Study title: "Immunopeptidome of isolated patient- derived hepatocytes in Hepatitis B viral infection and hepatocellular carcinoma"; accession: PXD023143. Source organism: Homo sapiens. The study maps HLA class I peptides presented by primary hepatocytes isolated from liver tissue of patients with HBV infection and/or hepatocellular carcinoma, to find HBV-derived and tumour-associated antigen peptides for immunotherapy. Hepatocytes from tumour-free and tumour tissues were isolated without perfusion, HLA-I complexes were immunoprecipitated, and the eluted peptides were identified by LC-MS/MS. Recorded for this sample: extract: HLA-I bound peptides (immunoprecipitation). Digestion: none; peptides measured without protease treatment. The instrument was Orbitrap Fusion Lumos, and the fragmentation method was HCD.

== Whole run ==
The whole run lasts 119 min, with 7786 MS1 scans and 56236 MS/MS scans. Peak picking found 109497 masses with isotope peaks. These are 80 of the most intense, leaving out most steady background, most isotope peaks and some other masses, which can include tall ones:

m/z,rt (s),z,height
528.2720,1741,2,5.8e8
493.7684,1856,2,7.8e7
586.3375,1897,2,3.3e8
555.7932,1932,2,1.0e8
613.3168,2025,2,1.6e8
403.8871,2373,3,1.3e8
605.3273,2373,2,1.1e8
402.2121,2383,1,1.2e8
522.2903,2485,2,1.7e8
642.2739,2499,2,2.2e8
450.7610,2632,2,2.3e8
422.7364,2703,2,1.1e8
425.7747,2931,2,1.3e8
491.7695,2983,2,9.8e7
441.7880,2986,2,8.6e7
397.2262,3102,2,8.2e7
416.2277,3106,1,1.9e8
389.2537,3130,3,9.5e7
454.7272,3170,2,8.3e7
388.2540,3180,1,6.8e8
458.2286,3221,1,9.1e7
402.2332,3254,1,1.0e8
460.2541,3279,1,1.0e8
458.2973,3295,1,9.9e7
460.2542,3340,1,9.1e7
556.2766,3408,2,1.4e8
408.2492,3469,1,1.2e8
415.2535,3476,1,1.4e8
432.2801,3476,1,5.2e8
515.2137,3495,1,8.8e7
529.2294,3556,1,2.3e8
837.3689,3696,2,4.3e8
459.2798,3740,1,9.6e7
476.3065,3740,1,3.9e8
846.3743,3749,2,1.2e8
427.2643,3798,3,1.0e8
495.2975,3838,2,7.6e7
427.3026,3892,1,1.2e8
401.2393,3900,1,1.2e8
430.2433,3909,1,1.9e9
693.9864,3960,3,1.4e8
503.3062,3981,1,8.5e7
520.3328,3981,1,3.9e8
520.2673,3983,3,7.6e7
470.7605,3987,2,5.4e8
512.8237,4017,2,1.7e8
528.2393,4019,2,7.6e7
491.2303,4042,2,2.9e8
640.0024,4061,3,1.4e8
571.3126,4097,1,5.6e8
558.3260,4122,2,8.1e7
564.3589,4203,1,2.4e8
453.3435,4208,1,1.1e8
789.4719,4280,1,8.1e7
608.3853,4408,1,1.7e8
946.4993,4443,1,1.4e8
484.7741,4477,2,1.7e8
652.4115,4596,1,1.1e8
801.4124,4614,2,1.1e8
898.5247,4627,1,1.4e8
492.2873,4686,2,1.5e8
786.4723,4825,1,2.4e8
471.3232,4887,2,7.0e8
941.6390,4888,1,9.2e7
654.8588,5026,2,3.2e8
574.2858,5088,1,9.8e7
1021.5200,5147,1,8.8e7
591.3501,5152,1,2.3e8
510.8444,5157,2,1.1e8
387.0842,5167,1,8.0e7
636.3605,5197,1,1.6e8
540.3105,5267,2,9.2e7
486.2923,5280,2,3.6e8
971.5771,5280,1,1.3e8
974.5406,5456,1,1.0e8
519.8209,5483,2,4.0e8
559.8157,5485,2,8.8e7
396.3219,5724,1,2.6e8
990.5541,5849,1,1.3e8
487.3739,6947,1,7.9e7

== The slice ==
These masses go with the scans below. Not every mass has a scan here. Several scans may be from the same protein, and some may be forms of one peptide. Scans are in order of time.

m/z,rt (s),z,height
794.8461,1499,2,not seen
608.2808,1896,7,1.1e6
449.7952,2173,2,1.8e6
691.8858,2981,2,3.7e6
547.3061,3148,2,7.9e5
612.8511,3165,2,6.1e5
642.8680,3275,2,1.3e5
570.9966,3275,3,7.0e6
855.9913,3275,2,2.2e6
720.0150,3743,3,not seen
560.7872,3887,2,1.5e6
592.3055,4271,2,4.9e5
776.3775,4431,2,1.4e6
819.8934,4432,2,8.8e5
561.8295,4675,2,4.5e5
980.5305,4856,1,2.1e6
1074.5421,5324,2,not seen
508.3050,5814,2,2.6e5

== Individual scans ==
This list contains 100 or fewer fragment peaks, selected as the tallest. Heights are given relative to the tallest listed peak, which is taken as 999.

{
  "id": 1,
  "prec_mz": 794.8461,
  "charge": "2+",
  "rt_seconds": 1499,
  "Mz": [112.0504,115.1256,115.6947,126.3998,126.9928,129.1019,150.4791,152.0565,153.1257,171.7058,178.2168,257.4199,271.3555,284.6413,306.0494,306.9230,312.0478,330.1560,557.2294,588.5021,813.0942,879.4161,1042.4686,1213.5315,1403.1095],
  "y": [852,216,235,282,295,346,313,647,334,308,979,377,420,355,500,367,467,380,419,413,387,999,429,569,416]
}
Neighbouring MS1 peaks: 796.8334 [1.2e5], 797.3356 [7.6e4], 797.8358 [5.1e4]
Peaks accounted for: -
Assignment: unknown

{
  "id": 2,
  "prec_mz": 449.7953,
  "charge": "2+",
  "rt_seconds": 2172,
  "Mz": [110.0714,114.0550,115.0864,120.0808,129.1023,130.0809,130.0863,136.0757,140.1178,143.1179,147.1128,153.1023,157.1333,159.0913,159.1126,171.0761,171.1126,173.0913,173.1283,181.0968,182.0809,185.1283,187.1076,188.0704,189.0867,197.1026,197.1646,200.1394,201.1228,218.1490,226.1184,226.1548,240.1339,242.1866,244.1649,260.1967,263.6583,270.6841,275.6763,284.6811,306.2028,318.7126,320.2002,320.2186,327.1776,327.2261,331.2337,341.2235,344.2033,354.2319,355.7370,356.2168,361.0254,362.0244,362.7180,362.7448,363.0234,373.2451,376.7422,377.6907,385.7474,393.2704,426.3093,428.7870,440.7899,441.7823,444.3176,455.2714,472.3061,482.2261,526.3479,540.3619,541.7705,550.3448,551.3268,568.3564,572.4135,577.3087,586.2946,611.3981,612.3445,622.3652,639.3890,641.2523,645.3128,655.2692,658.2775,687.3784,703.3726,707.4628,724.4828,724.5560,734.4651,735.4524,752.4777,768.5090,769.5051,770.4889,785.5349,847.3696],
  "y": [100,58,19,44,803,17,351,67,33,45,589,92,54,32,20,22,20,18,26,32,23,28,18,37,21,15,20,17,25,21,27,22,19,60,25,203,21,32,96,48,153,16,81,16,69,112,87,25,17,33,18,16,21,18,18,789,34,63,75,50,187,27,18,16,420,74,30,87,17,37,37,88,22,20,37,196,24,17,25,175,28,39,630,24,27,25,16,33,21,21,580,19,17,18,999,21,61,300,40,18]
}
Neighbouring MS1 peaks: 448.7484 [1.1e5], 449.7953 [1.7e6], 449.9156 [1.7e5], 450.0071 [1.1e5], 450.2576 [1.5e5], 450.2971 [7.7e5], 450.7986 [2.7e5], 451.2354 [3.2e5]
Peaks accounted for:
* 147.1128 = y1
* 260.1967 = y2
* 331.2337 = y3
* 444.3176 = y4
* 572.4135 = y5
* 785.5349 = y7
* 393.2704 = y7^2+
* 114.0550 = b1
* 171.0761 = b2
* 327.1776 = b3
* 455.2714 = b4
* 568.3564 = b5
* 284.6811 = b5^2+
* 639.3890 = b6
* 320.2002 = b6^2+
* 752.4777 = b7
* 376.7422 = b7^2+
* 129.1023 = y1-H2O
* 130.0863 = y1-NH3
* 242.1866 = y2-H2O
* 426.3093 = y4-H2O
* 768.5090 = y7-NH3
* 550.3448 = b5-H2O
* 551.3268 = b5-NH3
* 275.6763 = b5-H2O^2+
* 622.3652 = b6-NH3
* 734.4651 = b7-H2O
* 735.4524 = b7-NH3
* 540.3619 = a5
* 611.3981 = a6
* 724.4828 = a7
* 440.7899 = parent-H2O^2+
* 157.1333 = internal-LA-CO
* 185.1283 = internal-LA
Assignment: [+42.0106]-AGRKLALK
Confidence in the match: firm, 99%
Next best: none close
Protein: ATP synthase peripheral stalk subunit d, mitochondrial (ATP5PD, O75947)

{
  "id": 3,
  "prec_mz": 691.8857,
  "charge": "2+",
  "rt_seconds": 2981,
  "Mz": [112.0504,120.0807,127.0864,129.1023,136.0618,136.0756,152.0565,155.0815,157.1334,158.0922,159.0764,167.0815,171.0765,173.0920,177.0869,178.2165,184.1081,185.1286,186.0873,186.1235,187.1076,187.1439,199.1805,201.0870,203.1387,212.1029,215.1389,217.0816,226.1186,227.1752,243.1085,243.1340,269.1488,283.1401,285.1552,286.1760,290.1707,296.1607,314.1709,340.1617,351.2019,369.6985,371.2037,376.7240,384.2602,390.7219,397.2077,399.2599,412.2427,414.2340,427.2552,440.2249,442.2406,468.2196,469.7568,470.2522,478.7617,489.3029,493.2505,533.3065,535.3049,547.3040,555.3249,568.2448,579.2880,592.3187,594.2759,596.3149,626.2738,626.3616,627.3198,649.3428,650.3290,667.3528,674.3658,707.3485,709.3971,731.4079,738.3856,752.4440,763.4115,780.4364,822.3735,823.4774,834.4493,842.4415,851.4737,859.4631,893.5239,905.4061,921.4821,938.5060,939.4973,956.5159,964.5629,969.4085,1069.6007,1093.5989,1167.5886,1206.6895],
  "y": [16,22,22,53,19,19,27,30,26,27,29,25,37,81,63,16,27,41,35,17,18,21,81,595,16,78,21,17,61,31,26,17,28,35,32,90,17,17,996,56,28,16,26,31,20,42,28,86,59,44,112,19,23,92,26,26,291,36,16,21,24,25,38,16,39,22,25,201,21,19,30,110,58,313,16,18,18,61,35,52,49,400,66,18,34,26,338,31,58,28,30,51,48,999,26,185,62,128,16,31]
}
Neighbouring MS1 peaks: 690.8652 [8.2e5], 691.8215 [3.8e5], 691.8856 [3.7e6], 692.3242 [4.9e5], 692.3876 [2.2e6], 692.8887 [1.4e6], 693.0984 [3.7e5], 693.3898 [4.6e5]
Peaks accounted for:
* 177.0869 = y2
* 290.1707 = y3
* 489.3029 = y5
* 731.4079 = y7
* 859.4631 = y8
* 956.5159 = y9
* 478.7617 = y9^2+
* 1069.6007 = y10
* 535.3049 = y10^2+
* 201.0870 = b2
* 314.1709 = b3
* 427.2552 = b4
* 1093.5989 = b10
* 547.3040 = b10^2+
* 1206.6895 = b11
* 159.0764 = y2-H2O
* 842.4415 = y8-NH3
* 938.5060 = y9-H2O
* 939.4973 = y9-NH3
* 469.7568 = y9-H2O^2+
* 470.2522 = y9-NH3^2+
* 296.1607 = b3-H2O
* 173.0920 = a2
* 286.1760 = a3
* 399.2599 = a4
* 157.1334 = internal-AI-CO
* 185.1286 = internal-AI
* 199.1805 = internal-II-CO
* 215.1389 = internal-EI-CO
* 226.1186 = internal-PQ
* 227.1752 = internal-II
* 243.1085 = internal-QN
* 243.1340 = internal-EI
* 340.1617 = internal-PQN
* 371.2037 = internal-NQK
* 384.2602 = internal-KAIA
* 442.2406 = internal-NQKA
* 468.2196 = internal-PQNQ
* 596.3149 = internal-PQNQK
* 667.3528 = internal-PQNQKA
Assignment: AEIIPQNQKAIAS
Confidence in the match: firm, 99%
Next best: none close
Protein: ATP synthase peripheral stalk subunit d, mitochondrial (ATP5PD, O75947)

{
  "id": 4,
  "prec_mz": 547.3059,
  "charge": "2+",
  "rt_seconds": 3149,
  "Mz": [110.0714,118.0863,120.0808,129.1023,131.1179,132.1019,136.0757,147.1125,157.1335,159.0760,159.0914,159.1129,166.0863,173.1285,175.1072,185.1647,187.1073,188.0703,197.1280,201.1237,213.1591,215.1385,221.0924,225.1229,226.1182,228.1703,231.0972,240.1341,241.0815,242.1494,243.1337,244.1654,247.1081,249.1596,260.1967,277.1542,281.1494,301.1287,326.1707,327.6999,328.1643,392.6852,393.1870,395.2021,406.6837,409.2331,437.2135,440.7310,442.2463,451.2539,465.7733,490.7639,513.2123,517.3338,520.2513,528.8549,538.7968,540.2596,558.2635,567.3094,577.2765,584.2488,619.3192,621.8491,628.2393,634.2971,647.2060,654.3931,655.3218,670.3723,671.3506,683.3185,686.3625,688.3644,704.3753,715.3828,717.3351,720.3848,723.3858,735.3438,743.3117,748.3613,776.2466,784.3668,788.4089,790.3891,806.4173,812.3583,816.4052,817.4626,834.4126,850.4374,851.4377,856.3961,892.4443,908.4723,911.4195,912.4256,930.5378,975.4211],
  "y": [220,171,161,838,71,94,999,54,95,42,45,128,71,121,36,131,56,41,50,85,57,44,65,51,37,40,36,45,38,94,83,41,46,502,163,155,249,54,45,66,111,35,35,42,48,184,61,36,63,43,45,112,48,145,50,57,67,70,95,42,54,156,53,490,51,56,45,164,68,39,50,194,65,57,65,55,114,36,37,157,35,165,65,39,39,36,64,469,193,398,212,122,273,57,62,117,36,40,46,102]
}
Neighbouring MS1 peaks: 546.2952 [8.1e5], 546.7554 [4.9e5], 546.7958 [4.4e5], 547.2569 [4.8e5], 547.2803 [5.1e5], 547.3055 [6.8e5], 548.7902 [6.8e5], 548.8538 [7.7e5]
Peaks accounted for:
* 132.1019 = y1
* 260.1967 = y2
* 517.3338 = y5
* 654.3931 = y6
* 327.6999 = y6^2+
* 817.4626 = y7
* 409.2331 = y7^2+
* 930.5378 = y8
* 465.7733 = y8^2+
* 277.1542 = b2
* 577.2765 = b4
* 634.2971 = b5
* 735.3438 = b6
* 834.4126 = b7
* 717.3351 = b6-H2O
* 816.4052 = b7-H2O
* 249.1596 = a2
* 806.4173 = a7
* 538.7968 = parent-NH3^2+
* 395.2021 = internal-HGTV
* 110.0714 = immonium H
* 136.0757 = immonium Y
Assignment: YIYHGTVKL
Confidence in the match: firm, 99%
Next best: none close
Protein: Kelch repeat and BTB domain-containing protein 4 (KBTBD4, Q9NVX7)

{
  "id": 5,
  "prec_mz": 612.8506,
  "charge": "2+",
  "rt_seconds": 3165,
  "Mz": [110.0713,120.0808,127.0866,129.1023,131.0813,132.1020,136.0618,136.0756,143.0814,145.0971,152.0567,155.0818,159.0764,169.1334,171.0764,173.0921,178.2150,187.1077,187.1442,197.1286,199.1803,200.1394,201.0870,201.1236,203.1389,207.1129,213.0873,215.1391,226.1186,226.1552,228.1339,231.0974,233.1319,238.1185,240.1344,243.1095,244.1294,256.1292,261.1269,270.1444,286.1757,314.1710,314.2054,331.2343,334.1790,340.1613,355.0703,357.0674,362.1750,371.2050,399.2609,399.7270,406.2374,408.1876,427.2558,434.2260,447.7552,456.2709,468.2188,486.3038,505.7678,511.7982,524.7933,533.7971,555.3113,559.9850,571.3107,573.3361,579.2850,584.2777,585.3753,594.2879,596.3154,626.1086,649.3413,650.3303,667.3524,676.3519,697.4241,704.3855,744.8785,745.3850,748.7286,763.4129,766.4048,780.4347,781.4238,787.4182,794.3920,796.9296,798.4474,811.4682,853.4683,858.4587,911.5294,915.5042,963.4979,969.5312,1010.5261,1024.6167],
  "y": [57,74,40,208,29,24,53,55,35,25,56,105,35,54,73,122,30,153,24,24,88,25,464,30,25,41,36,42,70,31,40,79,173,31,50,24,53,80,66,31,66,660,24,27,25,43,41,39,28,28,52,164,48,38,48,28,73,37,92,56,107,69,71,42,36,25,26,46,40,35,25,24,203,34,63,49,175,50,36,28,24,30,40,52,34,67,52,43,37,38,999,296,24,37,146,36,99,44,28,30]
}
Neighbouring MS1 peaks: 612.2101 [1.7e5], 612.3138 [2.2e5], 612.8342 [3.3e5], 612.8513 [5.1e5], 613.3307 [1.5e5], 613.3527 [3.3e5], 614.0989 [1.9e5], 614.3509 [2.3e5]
Against scan 3, the neutral mass is about 158.07 Da lighter. Shared peaks include that scan's b2, b3 and b4. Shifted by that mass, divided by the ion's charge: that scan's y3 to 132.1020 (y1 here), y5 to 331.2343 (y3 here), y7 to 573.3361 (y5 here), y9 to 798.4474 (y7 here), y9^2+ to 399.7270 (y7^2+ here).
Peaks accounted for:
* 132.1020 = y1
* 203.1389 = y2
* 331.2343 = y3
* 573.3361 = y5
* 798.4474 = y7
* 399.7270 = y7^2+
* 911.5294 = y8
* 456.2709 = y8^2+
* 1024.6167 = y9
* 201.0870 = b2
* 314.1710 = b3
* 427.2558 = b4
* 766.4048 = b7
* 314.2054 = y3-NH3
* 781.4238 = y7-NH3
* 447.7552 = y8-NH3^2+
* 173.0921 = a2
* 286.1757 = a3
* 399.2609 = a4
* 340.1613 = internal-PQN
* 371.2050 = internal-NQK
* 468.2188 = internal-PQNQ
* 596.3154 = internal-PQNQK
* 667.3524 = internal-PQNQKA
Assignment: AEIIPQNQKAI
Confidence in the match: firm, 99%
Next best: none close
Protein: ATP synthase peripheral stalk subunit d, mitochondrial (ATP5PD, O75947)

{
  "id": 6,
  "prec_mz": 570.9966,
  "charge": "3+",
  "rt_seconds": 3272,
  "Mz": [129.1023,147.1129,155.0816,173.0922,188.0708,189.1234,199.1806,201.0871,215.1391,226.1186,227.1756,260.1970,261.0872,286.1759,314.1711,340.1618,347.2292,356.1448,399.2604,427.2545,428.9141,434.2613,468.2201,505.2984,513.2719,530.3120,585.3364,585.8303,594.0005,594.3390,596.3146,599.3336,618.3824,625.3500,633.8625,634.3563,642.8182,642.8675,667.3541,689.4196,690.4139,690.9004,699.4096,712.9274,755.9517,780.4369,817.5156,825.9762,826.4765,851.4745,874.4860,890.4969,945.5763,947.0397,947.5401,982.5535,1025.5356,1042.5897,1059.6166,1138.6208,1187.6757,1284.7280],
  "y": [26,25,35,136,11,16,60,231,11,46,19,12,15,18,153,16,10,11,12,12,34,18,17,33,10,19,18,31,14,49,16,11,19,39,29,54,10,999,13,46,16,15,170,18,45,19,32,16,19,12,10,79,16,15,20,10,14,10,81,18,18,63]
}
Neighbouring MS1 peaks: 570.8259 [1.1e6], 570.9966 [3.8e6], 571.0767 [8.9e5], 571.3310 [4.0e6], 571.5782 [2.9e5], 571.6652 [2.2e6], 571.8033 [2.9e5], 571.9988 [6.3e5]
Compared with scan 3, this peptide measures about 328.21 Da heavier. Shared peaks include that scan's b2, b3 and b4. Moved by the same mass: that scan's y2 to 505.2984 (y5 here), y3 to 618.3824 (y6 here), y5 to 817.5156 (y8 here), y7 to 1059.6166 (y10 here), y8 to 1187.6757 (y11 here).
Peaks accounted for:
* 147.1129 = y1
* 260.1970 = y2
* 347.2292 = y3
* 434.2613 = y4
* 505.2984 = y5
* 618.3824 = y6
* 689.4196 = y7
* 817.5156 = y8
* 945.5763 = y9
* 1059.6166 = y10
* 530.3120 = y10^2+
* 1187.6757 = y11
* 594.3390 = y11^2+
* 1284.7280 = y12
* 642.8675 = y12^2+
* 699.4096 = y13^2+
* 755.9517 = y14^2+
* 201.0871 = b2
* 314.1711 = b3
* 427.2545 = b4
* 129.1023 = y1-H2O
* 1042.5897 = y10-NH3
* 585.3364 = y11-H2O^2+
* 585.8303 = y11-NH3^2+
* 633.8625 = y12-H2O^2+
* 690.9004 = y13-NH3^2+
* 634.3563 = b6-H2O
* 173.0922 = a2
* 286.1759 = a3
* 399.2604 = a4
* 199.1806 = internal-II-CO
* 226.1186 = internal-PQ
* 227.1756 = internal-II
* 340.1618 = internal-PQN
* 468.2201 = internal-PQNQ
* 596.3146 = internal-PQNQK
* 667.3541 = internal-PQNQKA
Assignment: AEIIPQNQKAIASSLK
Confidence in the match: firm, 99%
Next best: none close
Protein: ATP synthase peripheral stalk subunit d, mitochondrial (ATP5PD, O75947)

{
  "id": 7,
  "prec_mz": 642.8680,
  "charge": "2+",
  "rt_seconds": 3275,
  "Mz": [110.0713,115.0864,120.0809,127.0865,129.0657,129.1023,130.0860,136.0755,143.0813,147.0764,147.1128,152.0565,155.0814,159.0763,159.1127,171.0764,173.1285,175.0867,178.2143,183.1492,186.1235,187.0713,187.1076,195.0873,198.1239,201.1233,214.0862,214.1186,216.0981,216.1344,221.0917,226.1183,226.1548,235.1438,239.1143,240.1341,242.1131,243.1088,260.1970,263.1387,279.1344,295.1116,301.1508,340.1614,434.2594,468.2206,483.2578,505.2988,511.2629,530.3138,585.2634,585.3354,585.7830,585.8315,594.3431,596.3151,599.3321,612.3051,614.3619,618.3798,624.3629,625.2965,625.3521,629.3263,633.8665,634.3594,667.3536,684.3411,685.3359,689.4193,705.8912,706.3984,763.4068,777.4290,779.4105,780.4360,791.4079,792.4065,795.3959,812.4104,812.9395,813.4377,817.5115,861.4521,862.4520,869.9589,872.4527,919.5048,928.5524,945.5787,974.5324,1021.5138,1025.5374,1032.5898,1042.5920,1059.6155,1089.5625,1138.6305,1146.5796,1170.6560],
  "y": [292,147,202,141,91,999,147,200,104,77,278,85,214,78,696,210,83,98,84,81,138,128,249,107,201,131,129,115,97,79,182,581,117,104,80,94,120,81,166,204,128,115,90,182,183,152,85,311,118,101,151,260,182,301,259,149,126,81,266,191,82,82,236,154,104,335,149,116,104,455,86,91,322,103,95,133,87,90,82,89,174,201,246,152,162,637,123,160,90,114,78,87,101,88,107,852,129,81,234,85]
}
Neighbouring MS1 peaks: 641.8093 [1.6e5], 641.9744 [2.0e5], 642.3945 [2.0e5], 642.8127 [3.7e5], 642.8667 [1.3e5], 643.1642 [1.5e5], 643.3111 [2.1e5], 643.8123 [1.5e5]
Against scan 6, the neutral mass is about 426.25 Da lighter. The peaks in common include that scan's y5, y6, y7, y8, y9, y10, y10^2+ and y11^2+.
Peaks accounted for:
* 147.1128 = y1
* 260.1970 = y2
* 434.2594 = y4
* 505.2988 = y5
* 618.3798 = y6
* 689.4193 = y7
* 817.5115 = y8
* 945.5787 = y9
* 1059.6155 = y10
* 530.3138 = y10^2+
* 594.3431 = y11^2+
* 226.1183 = b2
* 340.1614 = b3
* 468.2206 = b4
* 596.3151 = b5
* 667.3536 = b6
* 780.4360 = b7
* 1025.5374 = b10
* 1138.6305 = b11
* 129.1023 = y1-H2O
* 130.0860 = y1-NH3
* 928.5524 = y9-NH3
* 1042.5920 = y10-NH3
* 1170.6560 = y11-NH3
* 585.3354 = y11-H2O^2+
* 585.8315 = y11-NH3^2+
* 763.4068 = b7-NH3
* 198.1239 = a2
* 633.8665 = parent-H2O^2+
* 634.3594 = parent-NH3^2+
Assignment: PQNQKAIASSLK
Confidence in the match: firm, 99%
Next best: none close
Protein: ATP synthase peripheral stalk subunit d, mitochondrial (ATP5PD, O75947)

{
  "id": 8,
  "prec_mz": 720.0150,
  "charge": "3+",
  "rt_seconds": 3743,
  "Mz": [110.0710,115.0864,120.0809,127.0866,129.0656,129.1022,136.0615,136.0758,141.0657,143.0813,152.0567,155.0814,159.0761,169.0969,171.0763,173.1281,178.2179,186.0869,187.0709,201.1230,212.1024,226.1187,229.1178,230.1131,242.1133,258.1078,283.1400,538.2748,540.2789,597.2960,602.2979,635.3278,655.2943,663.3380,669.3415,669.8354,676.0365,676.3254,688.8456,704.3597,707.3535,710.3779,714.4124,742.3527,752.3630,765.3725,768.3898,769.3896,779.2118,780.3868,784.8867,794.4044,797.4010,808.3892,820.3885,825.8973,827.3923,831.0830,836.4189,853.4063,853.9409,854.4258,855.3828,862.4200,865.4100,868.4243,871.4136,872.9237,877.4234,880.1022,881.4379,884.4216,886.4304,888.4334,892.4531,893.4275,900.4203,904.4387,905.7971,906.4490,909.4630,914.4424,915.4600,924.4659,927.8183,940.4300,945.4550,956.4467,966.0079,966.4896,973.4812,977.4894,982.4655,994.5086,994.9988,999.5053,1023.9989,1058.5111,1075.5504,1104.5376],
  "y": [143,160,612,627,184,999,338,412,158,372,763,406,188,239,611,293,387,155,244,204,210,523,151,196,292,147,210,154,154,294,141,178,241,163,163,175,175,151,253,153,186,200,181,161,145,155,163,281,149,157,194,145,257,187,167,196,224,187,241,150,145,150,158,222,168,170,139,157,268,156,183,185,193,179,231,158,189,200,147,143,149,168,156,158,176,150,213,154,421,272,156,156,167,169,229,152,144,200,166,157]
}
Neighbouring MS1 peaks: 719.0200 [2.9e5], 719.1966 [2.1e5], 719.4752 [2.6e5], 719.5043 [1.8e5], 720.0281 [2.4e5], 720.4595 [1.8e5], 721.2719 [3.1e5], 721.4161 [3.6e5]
Peaks accounted for: -
Assignment: none found

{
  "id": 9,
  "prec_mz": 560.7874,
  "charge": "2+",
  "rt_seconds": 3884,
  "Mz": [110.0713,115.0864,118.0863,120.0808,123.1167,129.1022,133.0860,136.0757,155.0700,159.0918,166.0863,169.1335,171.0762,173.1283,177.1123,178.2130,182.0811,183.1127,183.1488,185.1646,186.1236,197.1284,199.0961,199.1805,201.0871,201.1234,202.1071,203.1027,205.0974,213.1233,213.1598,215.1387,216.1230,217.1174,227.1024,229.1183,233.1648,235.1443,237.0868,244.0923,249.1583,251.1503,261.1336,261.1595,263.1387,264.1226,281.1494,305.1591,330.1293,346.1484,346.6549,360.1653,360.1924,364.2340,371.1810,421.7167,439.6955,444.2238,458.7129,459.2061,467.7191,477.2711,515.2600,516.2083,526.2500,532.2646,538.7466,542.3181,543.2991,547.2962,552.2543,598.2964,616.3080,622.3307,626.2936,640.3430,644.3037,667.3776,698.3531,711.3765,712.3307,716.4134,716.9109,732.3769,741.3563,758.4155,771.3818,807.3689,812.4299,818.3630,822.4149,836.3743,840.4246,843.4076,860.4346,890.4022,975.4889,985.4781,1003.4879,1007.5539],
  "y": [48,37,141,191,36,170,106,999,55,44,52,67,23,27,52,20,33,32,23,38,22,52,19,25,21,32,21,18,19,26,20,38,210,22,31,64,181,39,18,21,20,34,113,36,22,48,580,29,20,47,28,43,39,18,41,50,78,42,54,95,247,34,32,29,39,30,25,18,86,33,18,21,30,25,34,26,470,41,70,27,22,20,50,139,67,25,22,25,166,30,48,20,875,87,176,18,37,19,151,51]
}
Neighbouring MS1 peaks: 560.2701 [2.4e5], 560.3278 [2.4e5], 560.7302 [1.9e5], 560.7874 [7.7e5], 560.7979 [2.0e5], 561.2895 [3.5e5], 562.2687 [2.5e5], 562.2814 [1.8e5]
Peaks accounted for:
* 118.0863 = y1
* 281.1494 = y2
* 477.2711 = y4
* 444.2238 = b3
* 515.2600 = b4
* 644.3037 = b5
* 741.3563 = b6
* 371.1810 = b6^2+
* 840.4246 = b7
* 1003.4879 = b8
* 263.1387 = y2-H2O
* 626.2936 = b5-H2O
* 822.4149 = b7-H2O
* 985.4781 = b8-H2O
* 616.3080 = a5
* 812.4299 = a7
* 975.4889 = a8
* 169.1335 = internal-PV-CO
* 197.1284 = internal-PV
* 201.0871 = internal-EA
* 227.1024 = internal-EP
* 330.1293 = internal-EAE
* 360.1924 = internal-PVY
* 516.2083 = internal-WEAE
* 136.0757 = immonium Y
* 159.0918 = immonium W
Assignment: KWEAEPVYV
Confidence in the match: firm, 99%
Next best: none close
Protein: Zinc-alpha-2-glycoprotein (AZGP1, P25311)

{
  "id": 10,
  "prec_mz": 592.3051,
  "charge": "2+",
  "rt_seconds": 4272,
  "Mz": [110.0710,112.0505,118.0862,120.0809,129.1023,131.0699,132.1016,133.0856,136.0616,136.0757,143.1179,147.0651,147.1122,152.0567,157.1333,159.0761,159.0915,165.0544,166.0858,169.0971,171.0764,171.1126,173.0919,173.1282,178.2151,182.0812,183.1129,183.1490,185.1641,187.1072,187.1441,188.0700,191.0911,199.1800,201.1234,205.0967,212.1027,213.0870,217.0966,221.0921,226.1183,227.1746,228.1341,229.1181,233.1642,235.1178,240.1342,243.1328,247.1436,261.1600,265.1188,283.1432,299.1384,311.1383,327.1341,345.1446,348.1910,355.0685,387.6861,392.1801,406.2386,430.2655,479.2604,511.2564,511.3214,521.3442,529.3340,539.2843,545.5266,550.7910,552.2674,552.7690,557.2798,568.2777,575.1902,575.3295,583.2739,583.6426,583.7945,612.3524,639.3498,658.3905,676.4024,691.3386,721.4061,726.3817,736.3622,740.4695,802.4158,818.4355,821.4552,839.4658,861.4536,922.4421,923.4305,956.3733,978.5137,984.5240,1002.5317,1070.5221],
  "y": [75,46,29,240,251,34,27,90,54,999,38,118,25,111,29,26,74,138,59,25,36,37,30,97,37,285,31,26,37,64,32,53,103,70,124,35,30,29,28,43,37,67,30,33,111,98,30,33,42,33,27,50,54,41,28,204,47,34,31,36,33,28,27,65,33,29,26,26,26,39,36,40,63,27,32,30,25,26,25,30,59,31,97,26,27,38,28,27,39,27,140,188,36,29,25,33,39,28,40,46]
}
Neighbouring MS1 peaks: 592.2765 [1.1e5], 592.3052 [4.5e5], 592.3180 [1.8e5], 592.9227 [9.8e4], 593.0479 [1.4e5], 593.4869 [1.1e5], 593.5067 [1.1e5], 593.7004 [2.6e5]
Peaks accounted for:
* 182.0812 = y1
* 345.1446 = y2
* 1070.5221 = y8
* 201.1234 = b2
* 430.2655 = b4
* 529.3340 = b5
* 676.4024 = b6
* 839.4658 = b7
* 1002.5317 = b8
* 327.1341 = y2-H2O
* 183.1129 = b2-H2O
* 511.3214 = b5-H2O
* 658.3905 = b6-H2O
* 821.4552 = b7-H2O
* 984.5240 = b8-H2O
* 173.1282 = a2
* 583.7945 = parent-NH3^2+
* 247.1436 = internal-VF
* 283.1432 = internal-FY-CO
* 311.1383 = internal-FY
* 348.1910 = internal-TVF
* 511.2564 = internal-TVFY
* 120.0809 = immonium F
* 136.0757 = immonium Y
Assignment: LSKTVFYYY
Confidence in the match: firm, 99%
Next best: none close
Protein: Src kinase-associated phosphoprotein 2 (SKAP2, O75563)

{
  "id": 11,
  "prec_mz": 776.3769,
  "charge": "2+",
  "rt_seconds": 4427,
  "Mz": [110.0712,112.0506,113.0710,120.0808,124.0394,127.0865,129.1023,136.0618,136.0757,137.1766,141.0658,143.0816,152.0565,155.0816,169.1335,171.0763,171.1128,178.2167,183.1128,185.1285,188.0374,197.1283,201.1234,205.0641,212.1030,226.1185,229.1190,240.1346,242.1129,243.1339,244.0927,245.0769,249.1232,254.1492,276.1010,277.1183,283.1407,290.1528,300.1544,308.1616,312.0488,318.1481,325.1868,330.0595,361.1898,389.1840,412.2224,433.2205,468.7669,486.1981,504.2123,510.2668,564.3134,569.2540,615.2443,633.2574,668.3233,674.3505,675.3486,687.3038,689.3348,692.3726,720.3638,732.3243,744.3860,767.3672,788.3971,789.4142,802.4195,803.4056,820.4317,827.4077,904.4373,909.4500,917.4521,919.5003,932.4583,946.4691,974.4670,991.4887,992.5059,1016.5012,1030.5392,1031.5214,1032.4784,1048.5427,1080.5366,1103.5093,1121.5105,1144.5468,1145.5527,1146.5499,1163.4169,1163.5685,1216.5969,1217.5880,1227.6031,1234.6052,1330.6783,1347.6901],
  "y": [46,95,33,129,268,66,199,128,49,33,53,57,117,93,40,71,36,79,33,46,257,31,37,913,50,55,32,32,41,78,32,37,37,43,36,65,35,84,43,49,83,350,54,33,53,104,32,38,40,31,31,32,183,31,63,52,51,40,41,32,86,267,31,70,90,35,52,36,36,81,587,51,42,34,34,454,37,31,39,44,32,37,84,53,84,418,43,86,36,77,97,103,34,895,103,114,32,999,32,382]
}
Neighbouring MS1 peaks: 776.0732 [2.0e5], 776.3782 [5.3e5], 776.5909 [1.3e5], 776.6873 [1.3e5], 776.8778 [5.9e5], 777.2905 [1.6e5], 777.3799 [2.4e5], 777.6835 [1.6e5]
Peaks accounted for:
* 564.3134 = y4
* 692.3726 = y5
* 820.4317 = y6
* 919.5003 = y7
* 1048.5427 = y8
* 1163.5685 = y9
* 1234.6052 = y10
* 1347.6901 = y11
* 674.3505 = y11^2+
* 205.0641 = b2
* 318.1481 = b3
* 389.1840 = b4
* 504.2123 = b5
* 633.2574 = b6
* 732.3243 = b7
* 1144.5468 = b10
* 243.1339 = y2-H2O
* 675.3486 = y5-NH3
* 802.4195 = y6-H2O
* 803.4056 = y6-NH3
* 1030.5392 = y8-H2O
* 1031.5214 = y8-NH3
* 1145.5527 = y9-H2O
* 1146.5499 = y9-NH3
* 1216.5969 = y10-H2O
* 1217.5880 = y10-NH3
* 141.0658 = b2-CH4SO
* 254.1492 = b3-CH4SO
* 325.1868 = b4-CH4SO
* 486.1981 = b5-H2O
* 569.2540 = b6-CH4SO
* 615.2443 = b6-H2O
* 668.3233 = b7-CH4SO
* 1080.5366 = b10-CH4SO
* 290.1528 = a3
* 361.1898 = a4
* 767.3672 = parent-H2O^2+
* 185.1285 = internal-IA
* 201.1234 = internal-EV-CO
* 229.1190 = internal-EV
* 245.0769 = internal-DE
* 249.1232 = internal-FE-CO
* 277.1183 = internal-FE
* 300.1544 = internal-IAD
* 433.2205 = internal-RFE
* 120.0808 = immonium F
Assignment: GM[+15.9949]IADEVQQRFEL
Confidence in the match: firm, 99%
Next best: none close
Protein: L-2-hydroxyglutarate dehydrogenase, mitochondrial (L2HGDH, Q9H9P8)

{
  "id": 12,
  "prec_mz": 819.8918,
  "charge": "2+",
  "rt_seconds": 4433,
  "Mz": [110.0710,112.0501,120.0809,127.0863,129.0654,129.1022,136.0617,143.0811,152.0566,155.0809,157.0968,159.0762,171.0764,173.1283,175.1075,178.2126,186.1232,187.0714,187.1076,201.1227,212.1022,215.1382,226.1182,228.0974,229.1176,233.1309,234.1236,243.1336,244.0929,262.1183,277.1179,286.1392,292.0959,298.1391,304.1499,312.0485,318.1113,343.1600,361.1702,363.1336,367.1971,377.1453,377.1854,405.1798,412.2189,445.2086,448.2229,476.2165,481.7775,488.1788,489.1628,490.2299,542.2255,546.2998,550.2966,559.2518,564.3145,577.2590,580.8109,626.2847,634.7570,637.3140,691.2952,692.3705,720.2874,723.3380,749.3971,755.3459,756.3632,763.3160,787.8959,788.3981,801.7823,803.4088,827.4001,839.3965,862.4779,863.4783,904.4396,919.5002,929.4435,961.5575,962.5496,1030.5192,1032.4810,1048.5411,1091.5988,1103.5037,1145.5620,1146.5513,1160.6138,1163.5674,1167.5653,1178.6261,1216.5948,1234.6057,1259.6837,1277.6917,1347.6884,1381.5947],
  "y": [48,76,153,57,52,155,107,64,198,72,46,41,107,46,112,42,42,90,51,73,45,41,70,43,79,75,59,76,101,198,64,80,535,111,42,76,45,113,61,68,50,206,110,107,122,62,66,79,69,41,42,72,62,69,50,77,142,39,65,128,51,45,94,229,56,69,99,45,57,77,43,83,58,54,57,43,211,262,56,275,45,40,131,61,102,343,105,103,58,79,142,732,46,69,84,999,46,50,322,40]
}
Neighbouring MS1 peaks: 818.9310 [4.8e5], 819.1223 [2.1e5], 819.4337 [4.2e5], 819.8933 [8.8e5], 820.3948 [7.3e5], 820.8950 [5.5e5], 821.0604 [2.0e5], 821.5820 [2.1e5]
Against scan 11, the neutral mass is about 87.03 Da heavier. Recurring here: scan 11's y4, y5, y7, y8, y9, y10 and y11. Moved by the same mass: that scan's b2 to 292.0959 (b3 here), b3 to 405.1798 (b4 here), b4 to 476.2165 (b5 here), b6 to 720.2874 (b7 here).
Peaks accounted for:
* 564.3145 = y4
* 692.3705 = y5
* 919.5002 = y7
* 1048.5411 = y8
* 1163.5674 = y9
* 1234.6057 = y10
* 1347.6884 = y11
* 292.0959 = b3
* 405.1798 = b4
* 476.2165 = b5
* 720.2874 = b7
* 243.1336 = y2-H2O
* 546.2998 = y4-H2O
* 803.4088 = y6-NH3
* 1145.5620 = y9-H2O
* 1146.5513 = y9-NH3
* 1216.5948 = y10-H2O
* 228.0974 = b3-CH4SO
* 412.2189 = b5-CH4SO
* 377.1854 = a4
* 448.2229 = a5
* 787.8959 = parent-CH4SO^2+
* 159.0762 = internal-AD-CO
* 187.0714 = internal-AD
* 201.1227 = internal-EV-CO
* 229.1176 = internal-EV
* 277.1179 = internal-FE
* 120.0809 = immonium F
Assignment: SGM[+15.9949]IADEVQQRFEL
Confidence in the match: firm, 99%
Next best: none close
Protein: L-2-hydroxyglutarate dehydrogenase, mitochondrial (L2HGDH, Q9H9P8)

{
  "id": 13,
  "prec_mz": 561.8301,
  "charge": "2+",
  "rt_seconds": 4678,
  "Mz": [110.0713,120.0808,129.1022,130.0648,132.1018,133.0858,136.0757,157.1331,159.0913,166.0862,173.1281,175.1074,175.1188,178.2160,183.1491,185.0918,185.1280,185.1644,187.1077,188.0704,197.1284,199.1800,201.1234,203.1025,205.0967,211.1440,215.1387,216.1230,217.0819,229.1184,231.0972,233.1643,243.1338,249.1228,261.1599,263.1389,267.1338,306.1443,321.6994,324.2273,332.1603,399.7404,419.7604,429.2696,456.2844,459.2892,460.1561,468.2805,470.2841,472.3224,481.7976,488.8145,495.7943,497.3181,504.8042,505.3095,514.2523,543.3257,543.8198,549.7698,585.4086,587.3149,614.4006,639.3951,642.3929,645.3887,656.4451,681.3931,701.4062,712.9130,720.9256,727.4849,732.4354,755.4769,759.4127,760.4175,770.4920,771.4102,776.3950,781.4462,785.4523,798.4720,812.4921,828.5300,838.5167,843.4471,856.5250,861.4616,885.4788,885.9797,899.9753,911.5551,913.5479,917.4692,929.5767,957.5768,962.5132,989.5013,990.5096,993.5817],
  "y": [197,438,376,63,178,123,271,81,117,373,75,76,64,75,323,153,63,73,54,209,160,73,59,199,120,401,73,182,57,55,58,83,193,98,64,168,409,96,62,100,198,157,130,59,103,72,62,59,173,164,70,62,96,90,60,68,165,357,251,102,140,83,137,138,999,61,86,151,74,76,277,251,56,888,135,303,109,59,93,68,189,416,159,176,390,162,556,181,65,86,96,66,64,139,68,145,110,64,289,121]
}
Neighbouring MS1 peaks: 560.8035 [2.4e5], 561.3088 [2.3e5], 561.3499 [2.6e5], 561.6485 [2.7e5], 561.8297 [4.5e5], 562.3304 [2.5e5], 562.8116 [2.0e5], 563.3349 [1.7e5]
Peaks accounted for:
* 166.0862 = y1
* 267.1338 = y2
* 543.3257 = b5
* 642.3929 = b6
* 321.6994 = b6^2+
* 755.4769 = b7
* 856.5250 = b8
* 957.5768 = b9
* 249.1228 = y2-H2O
* 838.5167 = b8-H2O
* 419.7604 = b8-H2O^2+
* 470.2841 = b9-H2O^2+
* 614.4006 = a6
* 727.4849 = a7
* 828.5300 = a8
* 929.5767 = a9
* 120.0808 = immonium F
Assignment: RTITAVLTTF
Confidence in the match: firm, 99%
Next best: none close
Protein: Lysophospholipid acyltransferase 5 (LPCAT3, Q6P1A2)

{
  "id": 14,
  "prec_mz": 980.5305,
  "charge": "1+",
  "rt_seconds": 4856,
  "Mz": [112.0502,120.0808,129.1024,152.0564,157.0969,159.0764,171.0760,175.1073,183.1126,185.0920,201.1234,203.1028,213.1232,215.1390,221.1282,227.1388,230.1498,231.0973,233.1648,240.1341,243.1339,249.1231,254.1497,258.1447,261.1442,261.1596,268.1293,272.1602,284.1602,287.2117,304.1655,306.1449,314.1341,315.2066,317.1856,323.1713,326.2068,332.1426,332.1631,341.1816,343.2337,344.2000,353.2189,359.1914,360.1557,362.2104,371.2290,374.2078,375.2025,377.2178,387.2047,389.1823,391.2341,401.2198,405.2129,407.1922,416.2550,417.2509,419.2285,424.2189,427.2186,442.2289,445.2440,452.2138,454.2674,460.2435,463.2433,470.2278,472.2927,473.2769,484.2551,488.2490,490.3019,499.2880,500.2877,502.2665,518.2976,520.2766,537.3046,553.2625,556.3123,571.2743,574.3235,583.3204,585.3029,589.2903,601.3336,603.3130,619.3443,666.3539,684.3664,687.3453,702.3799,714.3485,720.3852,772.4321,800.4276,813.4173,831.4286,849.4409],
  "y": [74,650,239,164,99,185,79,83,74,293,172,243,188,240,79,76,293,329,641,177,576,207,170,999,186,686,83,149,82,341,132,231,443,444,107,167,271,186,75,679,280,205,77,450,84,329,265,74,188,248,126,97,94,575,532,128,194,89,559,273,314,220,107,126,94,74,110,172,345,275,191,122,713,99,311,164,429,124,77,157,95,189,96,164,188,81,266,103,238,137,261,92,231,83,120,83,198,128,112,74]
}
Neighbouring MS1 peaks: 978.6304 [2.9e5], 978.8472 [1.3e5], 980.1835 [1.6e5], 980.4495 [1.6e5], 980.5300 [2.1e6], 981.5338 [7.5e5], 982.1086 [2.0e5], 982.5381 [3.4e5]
Peaks accounted for:
* 261.1442 = y2
* 463.2433 = y4
* 261.1596 = b2
* 362.2104 = b3
* 419.2285 = b4
* 518.2976 = b5
* 619.3443 = b6
* 720.3852 = b7
* 849.4409 = b8
* 243.1339 = y2-H2O
* 401.2198 = b4-H2O
* 500.2877 = b5-H2O
* 601.3336 = b6-H2O
* 702.3799 = b7-H2O
* 831.4286 = b8-H2O
* 233.1648 = a2
* 391.2341 = a4
* 490.3019 = a5
* 240.1341 = internal-TGV-H2O
* 254.1497 = internal-LTG-H2O
* 258.1447 = internal-TGV
* 272.1602 = internal-LTG
* 314.1341 = internal-TTE-H2O
* 332.1426 = internal-TTE
* 359.1914 = internal-TGVT
* 371.2290 = internal-LTGV
* 120.0808 = immonium F
Assignment: FLTGVTTEL
Confidence in the match: firm, 99%
Next best: none close
Protein: Zinc finger protein 518A (ZNF518A, Q6AHZ1)

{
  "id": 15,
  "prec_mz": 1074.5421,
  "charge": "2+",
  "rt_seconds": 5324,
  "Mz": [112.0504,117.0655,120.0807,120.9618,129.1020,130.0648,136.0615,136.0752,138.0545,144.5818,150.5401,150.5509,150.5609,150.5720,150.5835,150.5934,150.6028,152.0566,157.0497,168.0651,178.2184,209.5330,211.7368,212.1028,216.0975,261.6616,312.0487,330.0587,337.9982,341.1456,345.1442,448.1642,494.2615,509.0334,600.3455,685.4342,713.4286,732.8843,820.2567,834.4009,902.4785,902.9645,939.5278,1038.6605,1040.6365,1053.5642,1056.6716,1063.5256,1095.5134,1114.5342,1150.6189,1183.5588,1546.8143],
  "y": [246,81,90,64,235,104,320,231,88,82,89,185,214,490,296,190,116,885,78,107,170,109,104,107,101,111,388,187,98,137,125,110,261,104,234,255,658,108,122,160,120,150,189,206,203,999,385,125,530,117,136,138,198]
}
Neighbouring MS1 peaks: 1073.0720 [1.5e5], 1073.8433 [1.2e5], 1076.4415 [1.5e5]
Peaks accounted for:
* 345.1442 = y2
* 1095.5134 = y9
* 600.3455 = b6
* 713.4286 = b7
* 939.5278 = b9
* 1053.5642 = b10
* 1150.6189 = b11
* 1546.8143 = b15
* 902.4785 = b17^2+
* 685.4342 = a7
* 341.1456 = internal-PEN
* 494.2615 = internal-PPAID
* 136.0752 = immonium Y
Assignment: TSRLAALPENPPAIDWAYY
Confidence in the match: good, 90%
Next best: none close
Protein: ATP synthase peripheral stalk subunit d, mitochondrial (ATP5PD, O75947)

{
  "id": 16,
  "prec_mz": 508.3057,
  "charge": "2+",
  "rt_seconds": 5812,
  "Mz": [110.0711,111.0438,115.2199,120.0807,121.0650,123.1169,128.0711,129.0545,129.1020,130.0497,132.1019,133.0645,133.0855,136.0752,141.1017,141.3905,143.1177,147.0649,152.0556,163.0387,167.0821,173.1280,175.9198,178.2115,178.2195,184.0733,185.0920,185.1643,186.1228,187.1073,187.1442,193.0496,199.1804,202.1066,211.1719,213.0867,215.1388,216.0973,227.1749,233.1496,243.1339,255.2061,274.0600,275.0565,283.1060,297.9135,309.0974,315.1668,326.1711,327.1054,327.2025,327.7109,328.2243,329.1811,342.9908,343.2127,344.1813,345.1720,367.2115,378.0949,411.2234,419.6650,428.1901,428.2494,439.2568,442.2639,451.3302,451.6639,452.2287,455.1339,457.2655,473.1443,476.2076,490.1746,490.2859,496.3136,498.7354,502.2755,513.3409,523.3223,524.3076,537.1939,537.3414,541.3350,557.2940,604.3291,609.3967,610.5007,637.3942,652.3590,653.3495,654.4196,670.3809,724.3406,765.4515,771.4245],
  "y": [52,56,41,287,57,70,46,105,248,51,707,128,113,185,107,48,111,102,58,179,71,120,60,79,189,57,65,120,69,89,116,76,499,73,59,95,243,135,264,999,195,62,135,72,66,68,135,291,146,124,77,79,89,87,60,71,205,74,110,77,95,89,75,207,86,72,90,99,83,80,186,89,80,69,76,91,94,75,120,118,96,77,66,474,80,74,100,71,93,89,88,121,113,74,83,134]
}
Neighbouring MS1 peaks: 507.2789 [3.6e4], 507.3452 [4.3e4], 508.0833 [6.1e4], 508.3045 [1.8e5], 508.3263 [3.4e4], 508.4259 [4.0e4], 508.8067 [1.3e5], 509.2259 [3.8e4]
Peaks accounted for:
* 132.1019 = y1
* 233.1496 = y2
* 227.1749 = b2
* 328.2243 = b3
* 442.2639 = b4
* 541.3350 = b5
* 654.4196 = b6
* 215.1388 = y2-H2O
* 344.1813 = y3-H2O
* 457.2655 = y4-H2O
* 670.3809 = y6-H2O
* 771.4245 = y7-H2O
* 523.3223 = b5-H2O
* 524.3076 = b5-NH3
* 637.3942 = b6-NH3
* 765.4515 = b7-H2O
* 199.1804 = a2
* 513.3409 = a5
* 315.1668 = internal-TNV
* 327.2025 = internal-NVL
* 329.1811 = internal-LTN
* 428.2494 = internal-LTNV
Assignment: LLTNVLETL
Confidence in the match: firm, 98%
Next best: none close
Protein: Cleavage and polyadenylation specificity factor subunit 2 (CPSF2, Q9P2I0)

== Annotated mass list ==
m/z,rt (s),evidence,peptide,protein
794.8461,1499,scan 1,unknown,-
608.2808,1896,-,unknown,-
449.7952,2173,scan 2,[+42.0106]-AGRKLALK,ATP5PD
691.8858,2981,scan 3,AEIIPQNQKAIAS,ATP5PD
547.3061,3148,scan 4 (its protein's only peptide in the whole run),YIYHGTVKL,KBTBD4 (rests on one peptide)
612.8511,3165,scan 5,AEIIPQNQKAI,ATP5PD
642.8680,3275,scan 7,PQNQKAIASSLK,ATP5PD
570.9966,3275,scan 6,AEIIPQNQKAIASSLK,ATP5PD
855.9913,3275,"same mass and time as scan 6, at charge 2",AEIIPQNQKAIASSLK,ATP5PD
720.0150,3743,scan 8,unknown,-
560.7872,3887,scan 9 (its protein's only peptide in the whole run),KWEAEPVYV,AZGP1 (rests on one peptide)
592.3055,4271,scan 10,LSKTVFYYY,SKAP2
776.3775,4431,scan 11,GM[+15.9949]IADEVQQRFEL,L2HGDH
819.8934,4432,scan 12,SGM[+15.9949]IADEVQQRFEL,L2HGDH
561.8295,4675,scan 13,RTITAVLTTF,LPCAT3
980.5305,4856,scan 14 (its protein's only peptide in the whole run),FLTGVTTEL,ZNF518A (rests on one peptide)
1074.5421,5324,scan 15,TSRLAALPENPPAIDWAYY,ATP5PD
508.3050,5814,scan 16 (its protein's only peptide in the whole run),LLTNVLETL,CPSF2 (rests on one peptide)

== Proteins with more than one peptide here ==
- Scans 2, 3, 5, 6, 7 and 15: 6 peptides of ATP synthase peripheral stalk subunit d, mitochondrial (ATP5PD, O75947). These scans cover residues 2-9, 17-32 and 39-57 of its 161 residues.
- Scans 11 and 12: 2 peptides of L-2-hydroxyglutarate dehydrogenase, mitochondrial (L2HGDH, Q9H9P8). These scans cover residues 450-463 of its 463 residues.